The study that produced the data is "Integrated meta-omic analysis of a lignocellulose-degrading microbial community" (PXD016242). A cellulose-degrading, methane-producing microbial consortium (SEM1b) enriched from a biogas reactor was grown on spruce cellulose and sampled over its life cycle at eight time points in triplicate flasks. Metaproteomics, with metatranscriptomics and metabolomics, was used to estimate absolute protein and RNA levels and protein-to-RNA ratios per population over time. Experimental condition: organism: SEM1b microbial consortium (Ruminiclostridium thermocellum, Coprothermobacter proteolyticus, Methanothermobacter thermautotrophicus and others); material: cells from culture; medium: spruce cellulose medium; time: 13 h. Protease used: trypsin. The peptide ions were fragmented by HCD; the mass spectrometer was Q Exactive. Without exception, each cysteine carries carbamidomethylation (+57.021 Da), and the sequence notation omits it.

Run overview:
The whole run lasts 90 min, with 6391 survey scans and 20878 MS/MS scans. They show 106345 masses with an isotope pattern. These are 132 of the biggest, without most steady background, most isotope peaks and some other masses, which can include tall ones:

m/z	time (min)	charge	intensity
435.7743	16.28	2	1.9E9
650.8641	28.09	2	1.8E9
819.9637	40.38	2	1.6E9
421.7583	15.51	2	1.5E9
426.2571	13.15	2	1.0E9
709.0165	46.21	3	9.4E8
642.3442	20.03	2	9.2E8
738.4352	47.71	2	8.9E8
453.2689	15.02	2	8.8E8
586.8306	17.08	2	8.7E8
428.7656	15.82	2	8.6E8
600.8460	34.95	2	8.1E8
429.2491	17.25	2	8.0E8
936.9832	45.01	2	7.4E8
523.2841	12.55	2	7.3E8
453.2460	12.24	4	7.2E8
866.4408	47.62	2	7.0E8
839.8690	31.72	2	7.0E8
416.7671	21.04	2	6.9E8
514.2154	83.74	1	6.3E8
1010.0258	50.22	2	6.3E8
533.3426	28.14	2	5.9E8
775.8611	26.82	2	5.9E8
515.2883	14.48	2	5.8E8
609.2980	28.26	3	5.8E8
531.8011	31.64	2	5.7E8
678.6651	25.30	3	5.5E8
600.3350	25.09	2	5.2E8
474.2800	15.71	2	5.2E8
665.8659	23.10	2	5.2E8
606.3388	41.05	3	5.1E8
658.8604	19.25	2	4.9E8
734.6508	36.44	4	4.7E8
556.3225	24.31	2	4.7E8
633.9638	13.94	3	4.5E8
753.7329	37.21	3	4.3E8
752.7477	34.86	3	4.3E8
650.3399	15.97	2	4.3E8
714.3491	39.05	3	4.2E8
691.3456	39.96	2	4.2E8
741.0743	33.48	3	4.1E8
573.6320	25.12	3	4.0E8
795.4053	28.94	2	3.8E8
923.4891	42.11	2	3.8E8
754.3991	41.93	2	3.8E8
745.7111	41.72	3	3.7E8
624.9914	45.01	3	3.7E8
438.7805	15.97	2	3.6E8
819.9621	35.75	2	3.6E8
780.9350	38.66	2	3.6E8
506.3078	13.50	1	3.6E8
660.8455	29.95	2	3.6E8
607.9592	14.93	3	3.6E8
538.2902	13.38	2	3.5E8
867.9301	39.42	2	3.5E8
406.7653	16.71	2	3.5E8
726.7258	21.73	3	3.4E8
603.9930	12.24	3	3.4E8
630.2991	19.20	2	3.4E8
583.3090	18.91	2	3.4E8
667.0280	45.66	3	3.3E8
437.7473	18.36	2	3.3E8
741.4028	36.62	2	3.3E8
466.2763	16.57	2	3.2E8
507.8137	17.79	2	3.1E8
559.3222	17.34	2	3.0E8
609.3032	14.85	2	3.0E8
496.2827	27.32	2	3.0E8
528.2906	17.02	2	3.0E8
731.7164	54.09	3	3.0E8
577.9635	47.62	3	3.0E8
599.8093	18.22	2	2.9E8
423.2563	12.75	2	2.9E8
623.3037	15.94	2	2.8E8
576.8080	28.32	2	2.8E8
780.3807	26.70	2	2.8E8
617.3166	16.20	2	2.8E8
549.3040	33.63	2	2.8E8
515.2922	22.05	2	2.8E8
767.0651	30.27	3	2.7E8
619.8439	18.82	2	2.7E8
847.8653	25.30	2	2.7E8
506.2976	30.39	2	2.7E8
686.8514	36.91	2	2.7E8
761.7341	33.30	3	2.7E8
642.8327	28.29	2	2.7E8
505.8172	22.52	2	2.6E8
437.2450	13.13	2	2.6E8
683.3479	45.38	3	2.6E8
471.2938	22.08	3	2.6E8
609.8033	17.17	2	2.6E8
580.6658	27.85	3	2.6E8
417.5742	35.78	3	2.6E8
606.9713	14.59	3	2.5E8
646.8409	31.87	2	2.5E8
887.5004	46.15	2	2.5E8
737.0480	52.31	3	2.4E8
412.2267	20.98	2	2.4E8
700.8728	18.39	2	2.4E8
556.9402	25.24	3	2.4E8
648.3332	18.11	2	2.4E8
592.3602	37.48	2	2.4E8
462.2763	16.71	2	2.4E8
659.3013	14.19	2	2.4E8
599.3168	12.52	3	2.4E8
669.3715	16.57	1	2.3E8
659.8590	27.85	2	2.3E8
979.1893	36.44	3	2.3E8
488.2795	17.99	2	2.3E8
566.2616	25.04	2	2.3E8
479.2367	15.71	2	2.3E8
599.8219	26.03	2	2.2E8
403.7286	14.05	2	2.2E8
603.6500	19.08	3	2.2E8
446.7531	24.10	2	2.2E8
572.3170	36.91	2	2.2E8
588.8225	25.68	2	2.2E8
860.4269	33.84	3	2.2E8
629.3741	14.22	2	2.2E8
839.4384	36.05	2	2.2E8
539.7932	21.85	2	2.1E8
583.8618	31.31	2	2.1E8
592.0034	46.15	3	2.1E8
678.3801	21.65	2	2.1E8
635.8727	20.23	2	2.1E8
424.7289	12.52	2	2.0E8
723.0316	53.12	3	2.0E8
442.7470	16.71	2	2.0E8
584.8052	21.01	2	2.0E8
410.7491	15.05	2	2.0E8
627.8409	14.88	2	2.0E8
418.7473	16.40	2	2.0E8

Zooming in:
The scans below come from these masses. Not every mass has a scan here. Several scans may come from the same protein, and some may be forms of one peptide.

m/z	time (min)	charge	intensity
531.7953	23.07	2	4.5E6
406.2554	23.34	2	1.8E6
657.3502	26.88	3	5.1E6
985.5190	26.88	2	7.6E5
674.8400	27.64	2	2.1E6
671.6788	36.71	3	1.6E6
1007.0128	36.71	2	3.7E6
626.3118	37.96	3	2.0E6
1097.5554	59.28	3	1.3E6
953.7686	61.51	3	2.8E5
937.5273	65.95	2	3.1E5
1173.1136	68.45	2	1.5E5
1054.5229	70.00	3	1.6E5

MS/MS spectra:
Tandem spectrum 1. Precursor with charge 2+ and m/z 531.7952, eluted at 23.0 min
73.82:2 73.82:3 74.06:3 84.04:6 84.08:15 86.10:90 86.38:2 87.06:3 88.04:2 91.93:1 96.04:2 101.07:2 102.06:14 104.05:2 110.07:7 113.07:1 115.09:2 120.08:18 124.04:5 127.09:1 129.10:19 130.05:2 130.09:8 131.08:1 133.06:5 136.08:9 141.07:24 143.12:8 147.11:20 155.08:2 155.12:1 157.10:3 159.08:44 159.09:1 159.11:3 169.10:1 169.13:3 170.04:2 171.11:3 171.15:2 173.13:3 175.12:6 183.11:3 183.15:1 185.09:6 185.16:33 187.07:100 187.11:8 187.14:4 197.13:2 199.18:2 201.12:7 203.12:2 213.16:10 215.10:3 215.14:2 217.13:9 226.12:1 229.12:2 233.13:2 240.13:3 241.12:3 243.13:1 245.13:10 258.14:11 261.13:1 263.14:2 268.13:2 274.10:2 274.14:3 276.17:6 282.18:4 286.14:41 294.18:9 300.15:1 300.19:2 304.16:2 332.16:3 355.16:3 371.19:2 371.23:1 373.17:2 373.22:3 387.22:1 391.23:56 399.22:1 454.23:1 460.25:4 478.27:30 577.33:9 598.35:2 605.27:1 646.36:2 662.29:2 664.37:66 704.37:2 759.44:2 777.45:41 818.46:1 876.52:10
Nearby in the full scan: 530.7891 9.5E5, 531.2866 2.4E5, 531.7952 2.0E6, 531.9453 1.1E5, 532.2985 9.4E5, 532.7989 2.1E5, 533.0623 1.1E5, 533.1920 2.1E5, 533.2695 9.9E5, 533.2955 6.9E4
Sequence: GEVISVSPFK
Assignment confidence: high, 99%
Runners-up: nothing close
Annotation: 84.04 immonium E-H2O, 84.08 immonium K-NH3, 86.10 immonium L/I, 102.06 immonium E, 120.08 immonium F, 129.10 y1-H2O, 130.09 y1-NH3, 147.11 y1, 157.10 internal SP-CO, 159.08 a2, 159.11 internal SV-CO, 169.10 internal SV-H2O, 173.13 internal IS-CO, 183.11 internal IS-H2O, 185.09 internal SP, 185.16 internal VI-CO, 187.07 b2, 187.11 internal SV, 201.12 internal IS, 213.16 internal VI, 217.13 internal PF-CO, 229.12 internal EV, 245.13 internal PF, 258.14 a3, 268.13 b3-H2O, 274.14 internal SVS, 282.18 internal VIS-H2O, 286.14 b3, 294.18 y2, 300.19 internal VIS, 332.16 internal SPF, 371.19 internal SVSP, 371.23 a4, 373.22 y3-H2O, 387.22 internal ISVS, 391.23 y3, 399.22 b4, 460.25 y4-H2O, 478.27 y4, 577.33 y5, 646.36 y6-H2O, 664.37 y6, 759.44 y7-H2O, 777.45 y7, 876.52 y8

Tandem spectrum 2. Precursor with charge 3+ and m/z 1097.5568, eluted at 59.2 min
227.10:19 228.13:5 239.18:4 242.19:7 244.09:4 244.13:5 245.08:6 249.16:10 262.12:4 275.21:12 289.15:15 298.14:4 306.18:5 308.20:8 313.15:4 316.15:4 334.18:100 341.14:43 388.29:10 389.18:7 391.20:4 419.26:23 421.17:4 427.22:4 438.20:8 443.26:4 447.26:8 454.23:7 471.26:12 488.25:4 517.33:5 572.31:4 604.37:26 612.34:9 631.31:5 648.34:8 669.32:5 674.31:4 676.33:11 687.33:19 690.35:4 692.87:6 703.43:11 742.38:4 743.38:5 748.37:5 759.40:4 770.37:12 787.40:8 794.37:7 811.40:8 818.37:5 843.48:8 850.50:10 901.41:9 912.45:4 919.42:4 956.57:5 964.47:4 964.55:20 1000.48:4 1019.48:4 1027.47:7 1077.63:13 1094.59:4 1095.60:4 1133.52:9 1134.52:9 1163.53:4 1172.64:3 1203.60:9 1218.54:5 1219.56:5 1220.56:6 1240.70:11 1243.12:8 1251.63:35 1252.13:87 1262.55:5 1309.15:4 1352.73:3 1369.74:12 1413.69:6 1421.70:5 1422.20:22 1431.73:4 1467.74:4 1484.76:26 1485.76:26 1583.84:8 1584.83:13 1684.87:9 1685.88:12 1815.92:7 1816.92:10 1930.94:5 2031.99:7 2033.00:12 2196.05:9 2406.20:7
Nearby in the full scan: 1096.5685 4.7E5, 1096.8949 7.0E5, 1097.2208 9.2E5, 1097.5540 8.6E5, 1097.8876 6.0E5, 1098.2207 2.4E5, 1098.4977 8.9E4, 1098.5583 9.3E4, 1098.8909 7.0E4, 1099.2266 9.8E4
Sequence: IGYLPENPPLYTDMTVDEYLNFVSELKK as its M+2 isotope
Assignment confidence: high, 99%
Runners-up: nothing close
Annotation: 275.21 y2, 298.14 internal TVD-H2O, 306.18 a3, 308.20 internal PPL, 316.15 internal TVD, 334.18 b3, 341.14 internal PEN, 388.29 y3, 391.20 internal YLN, 419.26 a4, 438.20 internal PENP, 447.26 b4, 454.23 internal LPEN, 471.26 internal PPLY, 517.33 y4, 572.31 internal PPLYT, 604.37 y5, 612.34 y10-NH3++, 648.34 internal PENPPL, 687.33 internal PPLYTD, 703.43 y6, 759.40 a7, 770.37 b7-NH3, 787.40 b7, 850.50 y7, 964.47 b9-NH3, 964.55 y8, 1077.63 y9, 1094.59 b10, 1095.60 b10 M+1, 1240.70 y10, 1243.12 y21-NH3++, 1251.63 y21++, 1252.13 y21++ M+1, 1369.74 y11, 1421.70 y24++, 1422.20 y24++ M+1, 1467.74 y12-NH3, 1484.76 y12, 1485.76 y12 M+1, 1583.84 y13, 1584.83 y13 M+1, 1684.87 y14, 1685.88 y14 M+1, 1815.92 y15, 1816.92 y15 M+1, 1930.94 y16, 2031.99 y17, 2033.00 y17 M+1

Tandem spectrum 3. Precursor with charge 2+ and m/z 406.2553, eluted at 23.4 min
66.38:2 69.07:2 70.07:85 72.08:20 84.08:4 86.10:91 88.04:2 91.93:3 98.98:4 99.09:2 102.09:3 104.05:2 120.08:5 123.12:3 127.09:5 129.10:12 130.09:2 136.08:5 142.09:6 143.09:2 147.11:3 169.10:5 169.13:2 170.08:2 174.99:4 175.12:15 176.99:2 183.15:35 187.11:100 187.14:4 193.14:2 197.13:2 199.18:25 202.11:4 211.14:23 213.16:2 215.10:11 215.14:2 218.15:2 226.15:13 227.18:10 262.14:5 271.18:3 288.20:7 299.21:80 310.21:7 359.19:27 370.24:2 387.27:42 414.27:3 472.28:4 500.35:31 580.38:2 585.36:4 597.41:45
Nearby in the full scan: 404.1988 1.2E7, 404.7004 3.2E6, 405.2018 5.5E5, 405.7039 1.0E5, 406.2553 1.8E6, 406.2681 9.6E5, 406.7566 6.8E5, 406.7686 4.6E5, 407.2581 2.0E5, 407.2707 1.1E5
Sequence: DVPLVIR
Assignment confidence: fairly high, 95%
Runners-up: nothing close
Annotation: 70.07 immonium P, 72.08 immonium V, 86.10 immonium L/I, 88.04 a1, 169.13 internal VP-CO, 175.12 y1, 183.15 internal PL-CO, 187.11 a2, 197.13 internal VP, 211.14 internal PL, 213.16 internal LV, 215.10 b2, 271.18 y2-NH3, 288.20 y2, 299.21 y5++, 310.21 internal VPL, 370.24 y3-NH3, 387.27 y3, 500.35 y4, 580.38 y5-NH3, 597.41 y5

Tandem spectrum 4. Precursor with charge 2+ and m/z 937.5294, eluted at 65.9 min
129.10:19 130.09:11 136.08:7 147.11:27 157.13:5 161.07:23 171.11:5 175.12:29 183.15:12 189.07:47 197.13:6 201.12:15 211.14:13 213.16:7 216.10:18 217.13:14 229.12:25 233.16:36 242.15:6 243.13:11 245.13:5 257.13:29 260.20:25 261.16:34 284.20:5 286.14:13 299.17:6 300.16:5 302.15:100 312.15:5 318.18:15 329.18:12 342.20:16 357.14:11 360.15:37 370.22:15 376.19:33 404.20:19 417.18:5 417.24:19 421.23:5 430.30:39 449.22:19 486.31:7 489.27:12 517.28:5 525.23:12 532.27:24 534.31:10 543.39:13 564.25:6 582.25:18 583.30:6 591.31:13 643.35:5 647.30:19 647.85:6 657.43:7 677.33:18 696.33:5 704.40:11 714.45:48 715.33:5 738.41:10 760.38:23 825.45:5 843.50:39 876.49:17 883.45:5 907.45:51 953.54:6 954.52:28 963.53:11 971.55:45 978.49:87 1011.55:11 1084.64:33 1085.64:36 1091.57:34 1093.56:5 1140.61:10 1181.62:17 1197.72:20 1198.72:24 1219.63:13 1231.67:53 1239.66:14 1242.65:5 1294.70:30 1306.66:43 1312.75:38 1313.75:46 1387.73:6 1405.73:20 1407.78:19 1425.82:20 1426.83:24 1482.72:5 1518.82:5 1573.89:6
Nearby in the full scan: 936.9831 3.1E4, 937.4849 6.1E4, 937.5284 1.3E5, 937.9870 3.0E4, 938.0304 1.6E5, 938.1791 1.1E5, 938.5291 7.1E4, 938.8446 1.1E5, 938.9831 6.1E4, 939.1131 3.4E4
Sequence: GMLFLDLIQEGNLGLIK
Assignment confidence: high, 99%
Runners-up: nothing close
Annotation: 129.10 y1-H2O, 130.09 y1-NH3, 147.11 y1, 161.07 a2, 189.07 b2, 260.20 y2, 284.20 internal LGL, 302.15 b3, 342.20 internal LDL, 376.19 internal FLD, 421.23 a4, 430.30 y4, 449.22 b4, 489.27 internal LFLD, 534.31 y10-NH3++, 543.39 y5, 657.43 y6, 677.33 b6, 714.45 y7, 843.50 y8, 953.54 y9-H2O, 954.52 y9-NH3, 971.55 y9, 1084.64 y10, 1085.64 y10 M+1, 1197.72 y11, 1198.72 y11 M+1, 1312.75 y12, 1313.75 y12 M+1, 1425.82 y13, 1426.83 y13 M+1

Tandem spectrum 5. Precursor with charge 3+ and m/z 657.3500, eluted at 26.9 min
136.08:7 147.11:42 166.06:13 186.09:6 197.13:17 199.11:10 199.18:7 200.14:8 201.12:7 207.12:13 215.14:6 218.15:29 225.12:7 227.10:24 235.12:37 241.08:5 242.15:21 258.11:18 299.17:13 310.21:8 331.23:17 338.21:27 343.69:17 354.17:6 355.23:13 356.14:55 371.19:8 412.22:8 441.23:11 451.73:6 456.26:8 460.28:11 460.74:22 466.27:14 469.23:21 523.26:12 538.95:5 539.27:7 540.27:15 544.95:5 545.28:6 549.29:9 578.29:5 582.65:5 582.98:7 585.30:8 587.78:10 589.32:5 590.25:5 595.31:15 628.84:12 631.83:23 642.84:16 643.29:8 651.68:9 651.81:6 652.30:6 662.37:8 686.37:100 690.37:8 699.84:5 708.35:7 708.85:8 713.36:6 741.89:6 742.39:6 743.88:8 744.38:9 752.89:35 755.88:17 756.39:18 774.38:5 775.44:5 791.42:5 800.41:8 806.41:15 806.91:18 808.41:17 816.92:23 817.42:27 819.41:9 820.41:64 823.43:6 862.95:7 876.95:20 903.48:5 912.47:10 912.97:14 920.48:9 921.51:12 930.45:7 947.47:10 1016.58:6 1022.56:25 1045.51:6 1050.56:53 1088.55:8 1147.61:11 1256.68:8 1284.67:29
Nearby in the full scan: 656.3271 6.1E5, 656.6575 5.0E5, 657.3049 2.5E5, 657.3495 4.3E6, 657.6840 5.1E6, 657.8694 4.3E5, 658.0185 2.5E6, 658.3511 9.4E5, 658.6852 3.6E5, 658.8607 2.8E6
Sequence: (pyro)-QLLQELGREPHPEEIAK
Assignment confidence: high, 99%
Runners-up: nothing close
Annotation: 147.11 y1, 197.13 a2, 199.11 internal EP-CO, 200.14 y2-H2O, 201.12 y2-NH3, 207.12 internal PH-CO, 218.15 y2, 225.12 b2, 227.10 internal EP, 235.12 internal PH, 242.15 internal LQ, 258.11 internal QE, 310.21 a3, 331.23 y3, 338.21 b3, 343.69 y6++, 355.23 internal LLQ, 356.14 internal PEE, 371.19 internal LQE, 412.22 y7++, 456.26 internal ELGR, 460.28 y4, 460.74 y8++, 466.27 b4, 469.23 internal PEEI, 540.27 internal PEEIA, 544.95 y14+++, 545.28 y14+++ M+1, 582.65 y15+++, 582.98 y15+++ M+1, 589.32 y5, 590.25 internal PHPEE, 595.31 b5, 631.83 y11++, 642.84 b11++, 651.68 p-NH3+++, 686.37 y6, 743.88 y13-H2O++, 744.38 y13-NH3++, 752.89 y13++, 755.88 b13++, 756.39 b13++ M+1, 806.41 y7-NH3, 808.41 y14-NH3++, 816.92 y14++, 817.42 y14++ M+1, 820.41 b14++, 823.43 y7, 876.95 b15++, 912.47 b16++, 912.97 b16++ M+1, 920.48 y8, 921.51 b8, 1022.56 a9, 1050.56 b9, 1147.61 b10, 1256.68 a11, 1284.67 b11

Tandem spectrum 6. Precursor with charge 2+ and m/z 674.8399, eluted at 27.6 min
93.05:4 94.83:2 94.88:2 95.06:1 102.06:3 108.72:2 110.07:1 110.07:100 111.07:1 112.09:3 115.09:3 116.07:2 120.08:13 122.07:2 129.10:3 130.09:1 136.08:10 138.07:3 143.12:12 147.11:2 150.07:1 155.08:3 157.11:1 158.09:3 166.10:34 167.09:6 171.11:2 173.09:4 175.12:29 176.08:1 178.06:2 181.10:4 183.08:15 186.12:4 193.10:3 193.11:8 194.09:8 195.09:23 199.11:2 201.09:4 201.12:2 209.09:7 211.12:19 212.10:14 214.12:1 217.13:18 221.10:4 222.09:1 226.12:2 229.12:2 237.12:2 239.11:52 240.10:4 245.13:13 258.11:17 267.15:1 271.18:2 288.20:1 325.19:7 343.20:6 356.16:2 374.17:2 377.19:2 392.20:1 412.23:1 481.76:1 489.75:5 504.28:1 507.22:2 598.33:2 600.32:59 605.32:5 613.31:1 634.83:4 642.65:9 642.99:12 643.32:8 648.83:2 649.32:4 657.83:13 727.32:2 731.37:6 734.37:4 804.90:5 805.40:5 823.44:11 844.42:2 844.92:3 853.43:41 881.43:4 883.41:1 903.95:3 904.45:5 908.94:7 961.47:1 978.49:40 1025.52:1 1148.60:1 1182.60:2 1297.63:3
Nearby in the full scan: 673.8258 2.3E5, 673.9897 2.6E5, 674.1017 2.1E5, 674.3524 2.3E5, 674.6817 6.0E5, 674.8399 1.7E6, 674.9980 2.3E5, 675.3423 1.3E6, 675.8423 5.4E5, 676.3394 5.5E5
Sequence: EAGIPFETSLER
Assignment confidence: fairly high, 95%
Runners-up: nothing close
Annotation: 102.06 a1, 112.09 immonium R-NH3, 120.08 immonium F, 157.11 y1-H2O, 158.09 y1-NH3, 173.09 a2, 175.12 y1, 183.08 b2-H2O, 201.09 b2, 240.10 b3-H2O, 258.11 b3, 489.75 y8++, 504.28 y4, 605.32 y5, 734.37 y6, 881.43 y7, 961.47 y8-NH3, 978.49 y8, 1148.60 y10

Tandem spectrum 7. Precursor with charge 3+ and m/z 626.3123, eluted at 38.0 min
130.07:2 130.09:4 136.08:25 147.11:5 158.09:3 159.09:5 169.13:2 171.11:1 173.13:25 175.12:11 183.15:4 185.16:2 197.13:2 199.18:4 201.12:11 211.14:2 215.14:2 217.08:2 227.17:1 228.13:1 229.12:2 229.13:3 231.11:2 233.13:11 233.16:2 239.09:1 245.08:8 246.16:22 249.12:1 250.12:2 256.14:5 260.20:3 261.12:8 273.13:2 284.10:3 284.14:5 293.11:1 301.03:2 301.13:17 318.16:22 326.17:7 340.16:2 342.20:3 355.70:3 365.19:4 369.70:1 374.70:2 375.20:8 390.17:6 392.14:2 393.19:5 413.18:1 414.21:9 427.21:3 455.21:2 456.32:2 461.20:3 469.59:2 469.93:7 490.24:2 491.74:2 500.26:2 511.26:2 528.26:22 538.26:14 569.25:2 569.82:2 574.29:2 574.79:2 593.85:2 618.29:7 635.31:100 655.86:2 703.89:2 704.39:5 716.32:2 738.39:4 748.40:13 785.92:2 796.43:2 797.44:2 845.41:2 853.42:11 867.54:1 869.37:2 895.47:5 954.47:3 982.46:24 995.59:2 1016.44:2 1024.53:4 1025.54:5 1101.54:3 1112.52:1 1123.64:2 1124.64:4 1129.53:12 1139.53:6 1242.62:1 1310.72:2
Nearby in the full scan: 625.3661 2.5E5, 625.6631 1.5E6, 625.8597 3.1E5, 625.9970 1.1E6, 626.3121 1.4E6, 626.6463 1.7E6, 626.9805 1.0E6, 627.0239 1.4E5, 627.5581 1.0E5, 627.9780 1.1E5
Sequence: YHINPLDEFLPYEAR
Assignment confidence: high, 99%
Runners-up: nothing close
Annotation: 136.08 immonium Y, 158.09 y1-NH3, 175.12 y1, 183.15 internal PL-CO, 201.12 internal LD-CO, 211.14 internal PL, 217.08 internal DE-CO, 228.13 internal IN, 229.12 internal LD, 229.13 y2-NH3, 245.08 internal DE, 246.16 y2, 261.12 y4-NH3++, 273.13 a2, 293.11 internal YE, 301.13 b2, 318.16 y5++, 326.17 internal PLD, 365.19 internal HIN, 369.70 b6++, 374.70 y6++, 375.20 y3, 390.17 internal PYE, 392.14 internal DEF, 414.21 b3, 427.21 b7++, 455.21 internal PLDE, 461.20 internal PYEA, 491.74 b8++, 500.26 a4, 528.26 b4, 538.26 y4, 618.29 y5-NH3, 635.31 y5, 738.39 b6, 748.40 y6, 853.42 b7, 895.47 y7, 954.47 a8, 982.46 b8, 1101.54 a9, 1129.53 b9, 1139.53 y9, 1242.62 b10

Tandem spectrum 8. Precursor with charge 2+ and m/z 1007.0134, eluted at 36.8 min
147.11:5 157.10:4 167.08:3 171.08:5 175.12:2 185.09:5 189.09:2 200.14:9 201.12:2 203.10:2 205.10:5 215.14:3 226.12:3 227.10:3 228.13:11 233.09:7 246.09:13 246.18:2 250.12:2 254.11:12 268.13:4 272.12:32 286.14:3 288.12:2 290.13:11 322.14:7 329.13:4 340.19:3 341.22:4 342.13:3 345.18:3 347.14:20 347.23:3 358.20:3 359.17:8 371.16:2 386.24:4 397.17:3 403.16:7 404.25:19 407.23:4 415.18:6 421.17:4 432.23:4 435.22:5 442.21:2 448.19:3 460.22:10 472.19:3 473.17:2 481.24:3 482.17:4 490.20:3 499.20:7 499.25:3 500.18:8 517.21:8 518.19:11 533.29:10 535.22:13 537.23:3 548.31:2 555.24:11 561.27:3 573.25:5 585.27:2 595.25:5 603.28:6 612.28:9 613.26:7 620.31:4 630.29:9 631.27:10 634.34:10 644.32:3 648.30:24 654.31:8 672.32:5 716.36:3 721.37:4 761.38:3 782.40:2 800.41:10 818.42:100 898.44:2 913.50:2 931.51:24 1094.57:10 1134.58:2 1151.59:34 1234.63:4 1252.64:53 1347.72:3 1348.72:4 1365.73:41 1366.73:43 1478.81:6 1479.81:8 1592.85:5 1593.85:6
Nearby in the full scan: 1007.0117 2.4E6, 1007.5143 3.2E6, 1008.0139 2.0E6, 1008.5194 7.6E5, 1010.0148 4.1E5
Sequence: STTMNIITGYLPSTEGTVK
Assignment confidence: high, 99%
Runners-up: nothing close
Annotation: 147.11 y1, 157.10 internal PS-CO, 167.08 internal PS-H2O, 171.08 b2-H2O, 185.09 internal PS, 189.09 b2, 200.14 internal NI-CO, 201.12 internal TV, 203.10 internal TT, 205.10 internal TM-CO, 215.14 internal IT, 228.13 internal NI, 233.09 internal TM, 246.09 internal MN, 246.18 y2, 268.13 internal PST-H2O, 272.12 b3-H2O, 286.14 internal PST, 288.12 internal TEG, 290.13 b3, 322.14 internal TGY, 329.13 internal TMN-H2O, 341.22 internal NII, 347.14 internal TMN, 347.23 y3, 359.17 internal MNI, 386.24 y4-H2O, 403.16 b4-H2O, 404.25 y4, 415.18 internal PSTE, 421.17 b4, 435.22 internal ITGY, 448.19 internal TTMN, 460.22 internal TMNI, 517.21 b5-H2O, 518.19 b5-NH3, 533.29 y5, 535.22 b5, 573.25 internal PSTEGT, 620.31 a6, 630.29 b6-H2O, 631.27 b6-NH3, 634.34 y6, 648.30 b6, 721.37 y7, 761.38 b7, 800.41 y8-H2O, 818.42 y8, 913.50 y9-H2O, 931.51 y9, 1094.57 y10, 1151.59 y11, 1234.63 y12-H2O, 1252.64 y12, 1347.72 y13-H2O, 1348.72 y13-H2O M+1, 1365.73 y13, 1366.73 y13 M+1, 1478.81 y14, 1479.81 y14 M+1, 1592.85 y15, 1593.85 y15 M+1

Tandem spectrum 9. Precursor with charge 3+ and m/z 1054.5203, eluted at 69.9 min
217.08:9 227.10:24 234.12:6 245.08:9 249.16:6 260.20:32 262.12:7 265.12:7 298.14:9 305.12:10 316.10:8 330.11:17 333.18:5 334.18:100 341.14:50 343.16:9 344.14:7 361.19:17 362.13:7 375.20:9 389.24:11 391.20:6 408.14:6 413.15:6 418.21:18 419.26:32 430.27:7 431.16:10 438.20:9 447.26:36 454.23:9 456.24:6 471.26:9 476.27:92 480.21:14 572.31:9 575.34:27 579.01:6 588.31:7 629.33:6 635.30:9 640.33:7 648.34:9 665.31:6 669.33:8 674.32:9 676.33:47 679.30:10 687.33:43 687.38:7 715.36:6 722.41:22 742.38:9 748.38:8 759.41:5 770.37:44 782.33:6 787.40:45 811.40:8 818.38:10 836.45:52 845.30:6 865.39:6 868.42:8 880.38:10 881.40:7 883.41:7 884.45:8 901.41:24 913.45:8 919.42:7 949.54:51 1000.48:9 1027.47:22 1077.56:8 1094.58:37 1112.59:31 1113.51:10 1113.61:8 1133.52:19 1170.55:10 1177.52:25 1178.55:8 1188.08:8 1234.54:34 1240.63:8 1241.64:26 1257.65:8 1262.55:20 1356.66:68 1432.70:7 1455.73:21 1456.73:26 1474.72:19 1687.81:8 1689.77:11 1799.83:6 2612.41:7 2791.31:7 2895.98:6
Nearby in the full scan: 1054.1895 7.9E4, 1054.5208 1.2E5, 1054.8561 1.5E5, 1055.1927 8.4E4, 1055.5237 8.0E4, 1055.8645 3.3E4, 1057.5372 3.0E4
Sequence: IGYLPENPPLYTDMTVDEYLNFVSELK as its M+1 isotope
Assignment confidence: high, 99%
Runners-up: nothing close
Annotation: 217.08 internal TD, 227.10 internal PE, 234.12 internal NF-CO, 245.08 internal DE, 260.20 y2, 262.12 internal NF, 265.12 internal YT, 334.18 b3, 341.14 internal PEN, 344.14 internal VDE, 361.19 internal NFV, 375.20 internal LNF, 389.24 y3, 391.20 internal YLN, 408.14 internal DEY, 419.26 a4, 438.20 internal PENP, 447.26 b4, 454.23 internal LPEN, 471.26 internal PPLY, 476.27 y4, 572.31 internal PPLYT, 575.34 y5, 648.34 internal PENPPL, 687.33 internal PPLYTD, 722.41 y6, 759.41 a7, 770.37 b7-NH3, 787.40 b7, 836.45 y7, 884.45 b8, 949.54 y8, 1077.56 b10-NH3, 1094.58 b10, 1112.59 y9, 1240.63 b11-NH3, 1241.64 y10, 1257.65 b11, 1356.66 y11, 1455.73 y12, 1456.73 y12 M+1, 1687.81 y14

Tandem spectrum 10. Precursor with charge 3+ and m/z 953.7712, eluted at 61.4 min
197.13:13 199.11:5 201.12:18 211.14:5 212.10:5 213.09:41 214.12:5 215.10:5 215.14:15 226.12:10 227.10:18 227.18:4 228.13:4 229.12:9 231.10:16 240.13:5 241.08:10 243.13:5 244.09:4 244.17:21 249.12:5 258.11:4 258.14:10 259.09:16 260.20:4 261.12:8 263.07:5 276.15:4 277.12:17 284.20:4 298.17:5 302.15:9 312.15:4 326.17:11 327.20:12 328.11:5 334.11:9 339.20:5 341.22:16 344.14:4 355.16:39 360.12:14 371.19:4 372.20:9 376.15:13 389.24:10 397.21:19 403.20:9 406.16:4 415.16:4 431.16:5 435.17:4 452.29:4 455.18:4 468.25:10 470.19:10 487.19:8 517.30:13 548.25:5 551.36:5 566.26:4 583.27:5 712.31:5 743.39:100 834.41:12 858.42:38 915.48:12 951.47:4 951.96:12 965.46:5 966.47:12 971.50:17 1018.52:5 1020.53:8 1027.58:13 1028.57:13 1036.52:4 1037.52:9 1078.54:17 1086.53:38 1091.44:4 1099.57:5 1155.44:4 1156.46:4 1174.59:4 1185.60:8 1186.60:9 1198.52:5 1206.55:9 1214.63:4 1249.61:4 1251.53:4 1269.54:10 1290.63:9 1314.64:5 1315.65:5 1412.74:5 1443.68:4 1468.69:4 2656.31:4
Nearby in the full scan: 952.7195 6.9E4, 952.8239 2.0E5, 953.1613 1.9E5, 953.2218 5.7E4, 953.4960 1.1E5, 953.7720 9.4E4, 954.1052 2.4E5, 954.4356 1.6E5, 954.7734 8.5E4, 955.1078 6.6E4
Sequence: GMLTYQEIM(ox)DAFEEVDIDPEQIEK
Assignment confidence: high, 99%
Runners-up: nothing close
Annotation: 258.14 y2-H2O, 276.15 y2, 302.15 b3, 326.17 internal IDP, 334.11 internal M(ox)DA, 344.14 internal EVD, 355.16 internal PEQ, 371.19 internal QEI, 372.20 y6++, 376.15 internal IM(ox)D, 389.24 y3, 403.20 b4, 406.16 internal FEE, 468.25 internal PEQI, 470.19 internal DPEQ, 517.30 y4, 548.25 b5-H2O, 566.26 b5, 743.39 y6, 858.42 y7, 971.50 y8, 1086.53 y9, 1185.60 y10, 1186.60 y10 M+1, 1198.52 b10, 1251.53 b11-H2O, 1269.54 b11, 1314.64 y11, 1315.65 y11 M+1, 1443.68 y12

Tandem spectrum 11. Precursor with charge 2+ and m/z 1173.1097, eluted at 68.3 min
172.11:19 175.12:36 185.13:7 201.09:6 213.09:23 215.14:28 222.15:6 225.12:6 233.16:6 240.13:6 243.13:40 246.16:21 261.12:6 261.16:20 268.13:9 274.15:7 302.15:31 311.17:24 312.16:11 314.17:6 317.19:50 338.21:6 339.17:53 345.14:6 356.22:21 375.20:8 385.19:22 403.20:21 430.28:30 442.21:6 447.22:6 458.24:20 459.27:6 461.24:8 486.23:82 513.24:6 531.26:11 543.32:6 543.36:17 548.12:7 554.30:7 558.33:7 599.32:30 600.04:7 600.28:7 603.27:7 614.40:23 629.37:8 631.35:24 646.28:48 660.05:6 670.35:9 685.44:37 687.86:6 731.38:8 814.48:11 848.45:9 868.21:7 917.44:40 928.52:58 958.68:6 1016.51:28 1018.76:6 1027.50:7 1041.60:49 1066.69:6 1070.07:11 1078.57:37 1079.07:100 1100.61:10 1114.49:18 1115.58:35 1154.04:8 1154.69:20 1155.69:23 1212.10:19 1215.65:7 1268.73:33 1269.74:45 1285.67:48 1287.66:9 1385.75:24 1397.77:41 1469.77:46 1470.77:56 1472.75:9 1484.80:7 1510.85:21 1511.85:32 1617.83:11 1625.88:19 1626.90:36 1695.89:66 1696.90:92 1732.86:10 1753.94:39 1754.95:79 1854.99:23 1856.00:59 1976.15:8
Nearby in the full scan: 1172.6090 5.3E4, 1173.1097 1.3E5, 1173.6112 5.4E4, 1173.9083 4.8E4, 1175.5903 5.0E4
Sequence: STPGFTGADLENLLNEAALLAAR as its M+1 isotope
Assignment confidence: high, 99%
Runners-up: nothing close
Annotation: 175.12 y1, 246.16 y2, 268.13 b3-H2O, 302.15 internal PGF, 317.19 y3, 345.14 internal TGAD, 403.20 internal TPGF, 430.28 y4, 531.26 internal PGFTGA, 543.36 y5, 614.40 y6, 685.44 y7, 814.48 y8, 928.52 y9, 1041.60 y10, 1078.57 y21++, 1079.07 y21++ M+1, 1154.69 y11, 1155.69 y11 M+1, 1268.73 y12, 1269.74 y12 M+1, 1397.77 y13, 1510.85 y14, 1511.85 y14 M+1, 1625.88 y15, 1753.94 y17, 1754.95 y17 M+1, 1854.99 y18, 1856.00 y18 M+1

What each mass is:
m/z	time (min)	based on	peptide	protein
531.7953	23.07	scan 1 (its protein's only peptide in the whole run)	GEVISVSPFK	Efflux transporter, RND family, MFP subunit (F4LTF6) (rests on one peptide)
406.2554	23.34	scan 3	DVPLVIR	sucC
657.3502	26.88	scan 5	(pyro)-QLLQELGREPHPEEIAK	sigA
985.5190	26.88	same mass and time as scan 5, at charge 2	(pyro)-QLLQELGREPHPEEIAK	sigA
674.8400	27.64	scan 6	EAGIPFETSLER	sucC
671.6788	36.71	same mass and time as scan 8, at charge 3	STTMNIITGYLPSTEGTVK	ABC transporter related protein (A3DIX6)
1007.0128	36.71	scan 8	STTMNIITGYLPSTEGTVK	ABC transporter related protein (A3DIX6)
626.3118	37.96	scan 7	YHINPLDEFLPYEAR	sucC
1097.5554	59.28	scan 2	IGYLPENPPLYTDMTVDEYLNFVSELKK as its M+2 isotope	ABC transporter related protein (A3DIX6)
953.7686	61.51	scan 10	GMLTYQEIM(ox)DAFEEVDIDPEQIEK	sigA
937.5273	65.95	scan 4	GMLFLDLIQEGNLGLIK	sigA
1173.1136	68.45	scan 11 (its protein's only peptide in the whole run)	STPGFTGADLENLLNEAALLAAR as its M+1 isotope	ftsH (rests on one peptide)
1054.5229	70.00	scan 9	IGYLPENPPLYTDMTVDEYLNFVSELK as its M+1 isotope	ABC transporter related protein (A3DIX6)

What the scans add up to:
- Scans 2, 8 and 9: 3 peptides of ABC transporter related protein (Cthe_2706, A3DIX6, Acetivibrio thermocellus). These scans cover residues 41-59 and 76-103 of its 369 residues.
- Scans 3, 6 and 7: 3 peptides of Succinate--CoA ligase [ADP-forming] subunit beta (sucC, O27115, Methanothermobacter thermautotrophicus). These scans cover residues 138-152, 321-327 and 342-353 of its 365 residues.
- Scans 4, 5 and 10: 3 peptides of RNA polymerase sigma factor SigA (sigA, A3DDV0, Acetivibrio thermocellus). These scans cover residues 22-45, 144-160 and 215-231 of its 358 residues.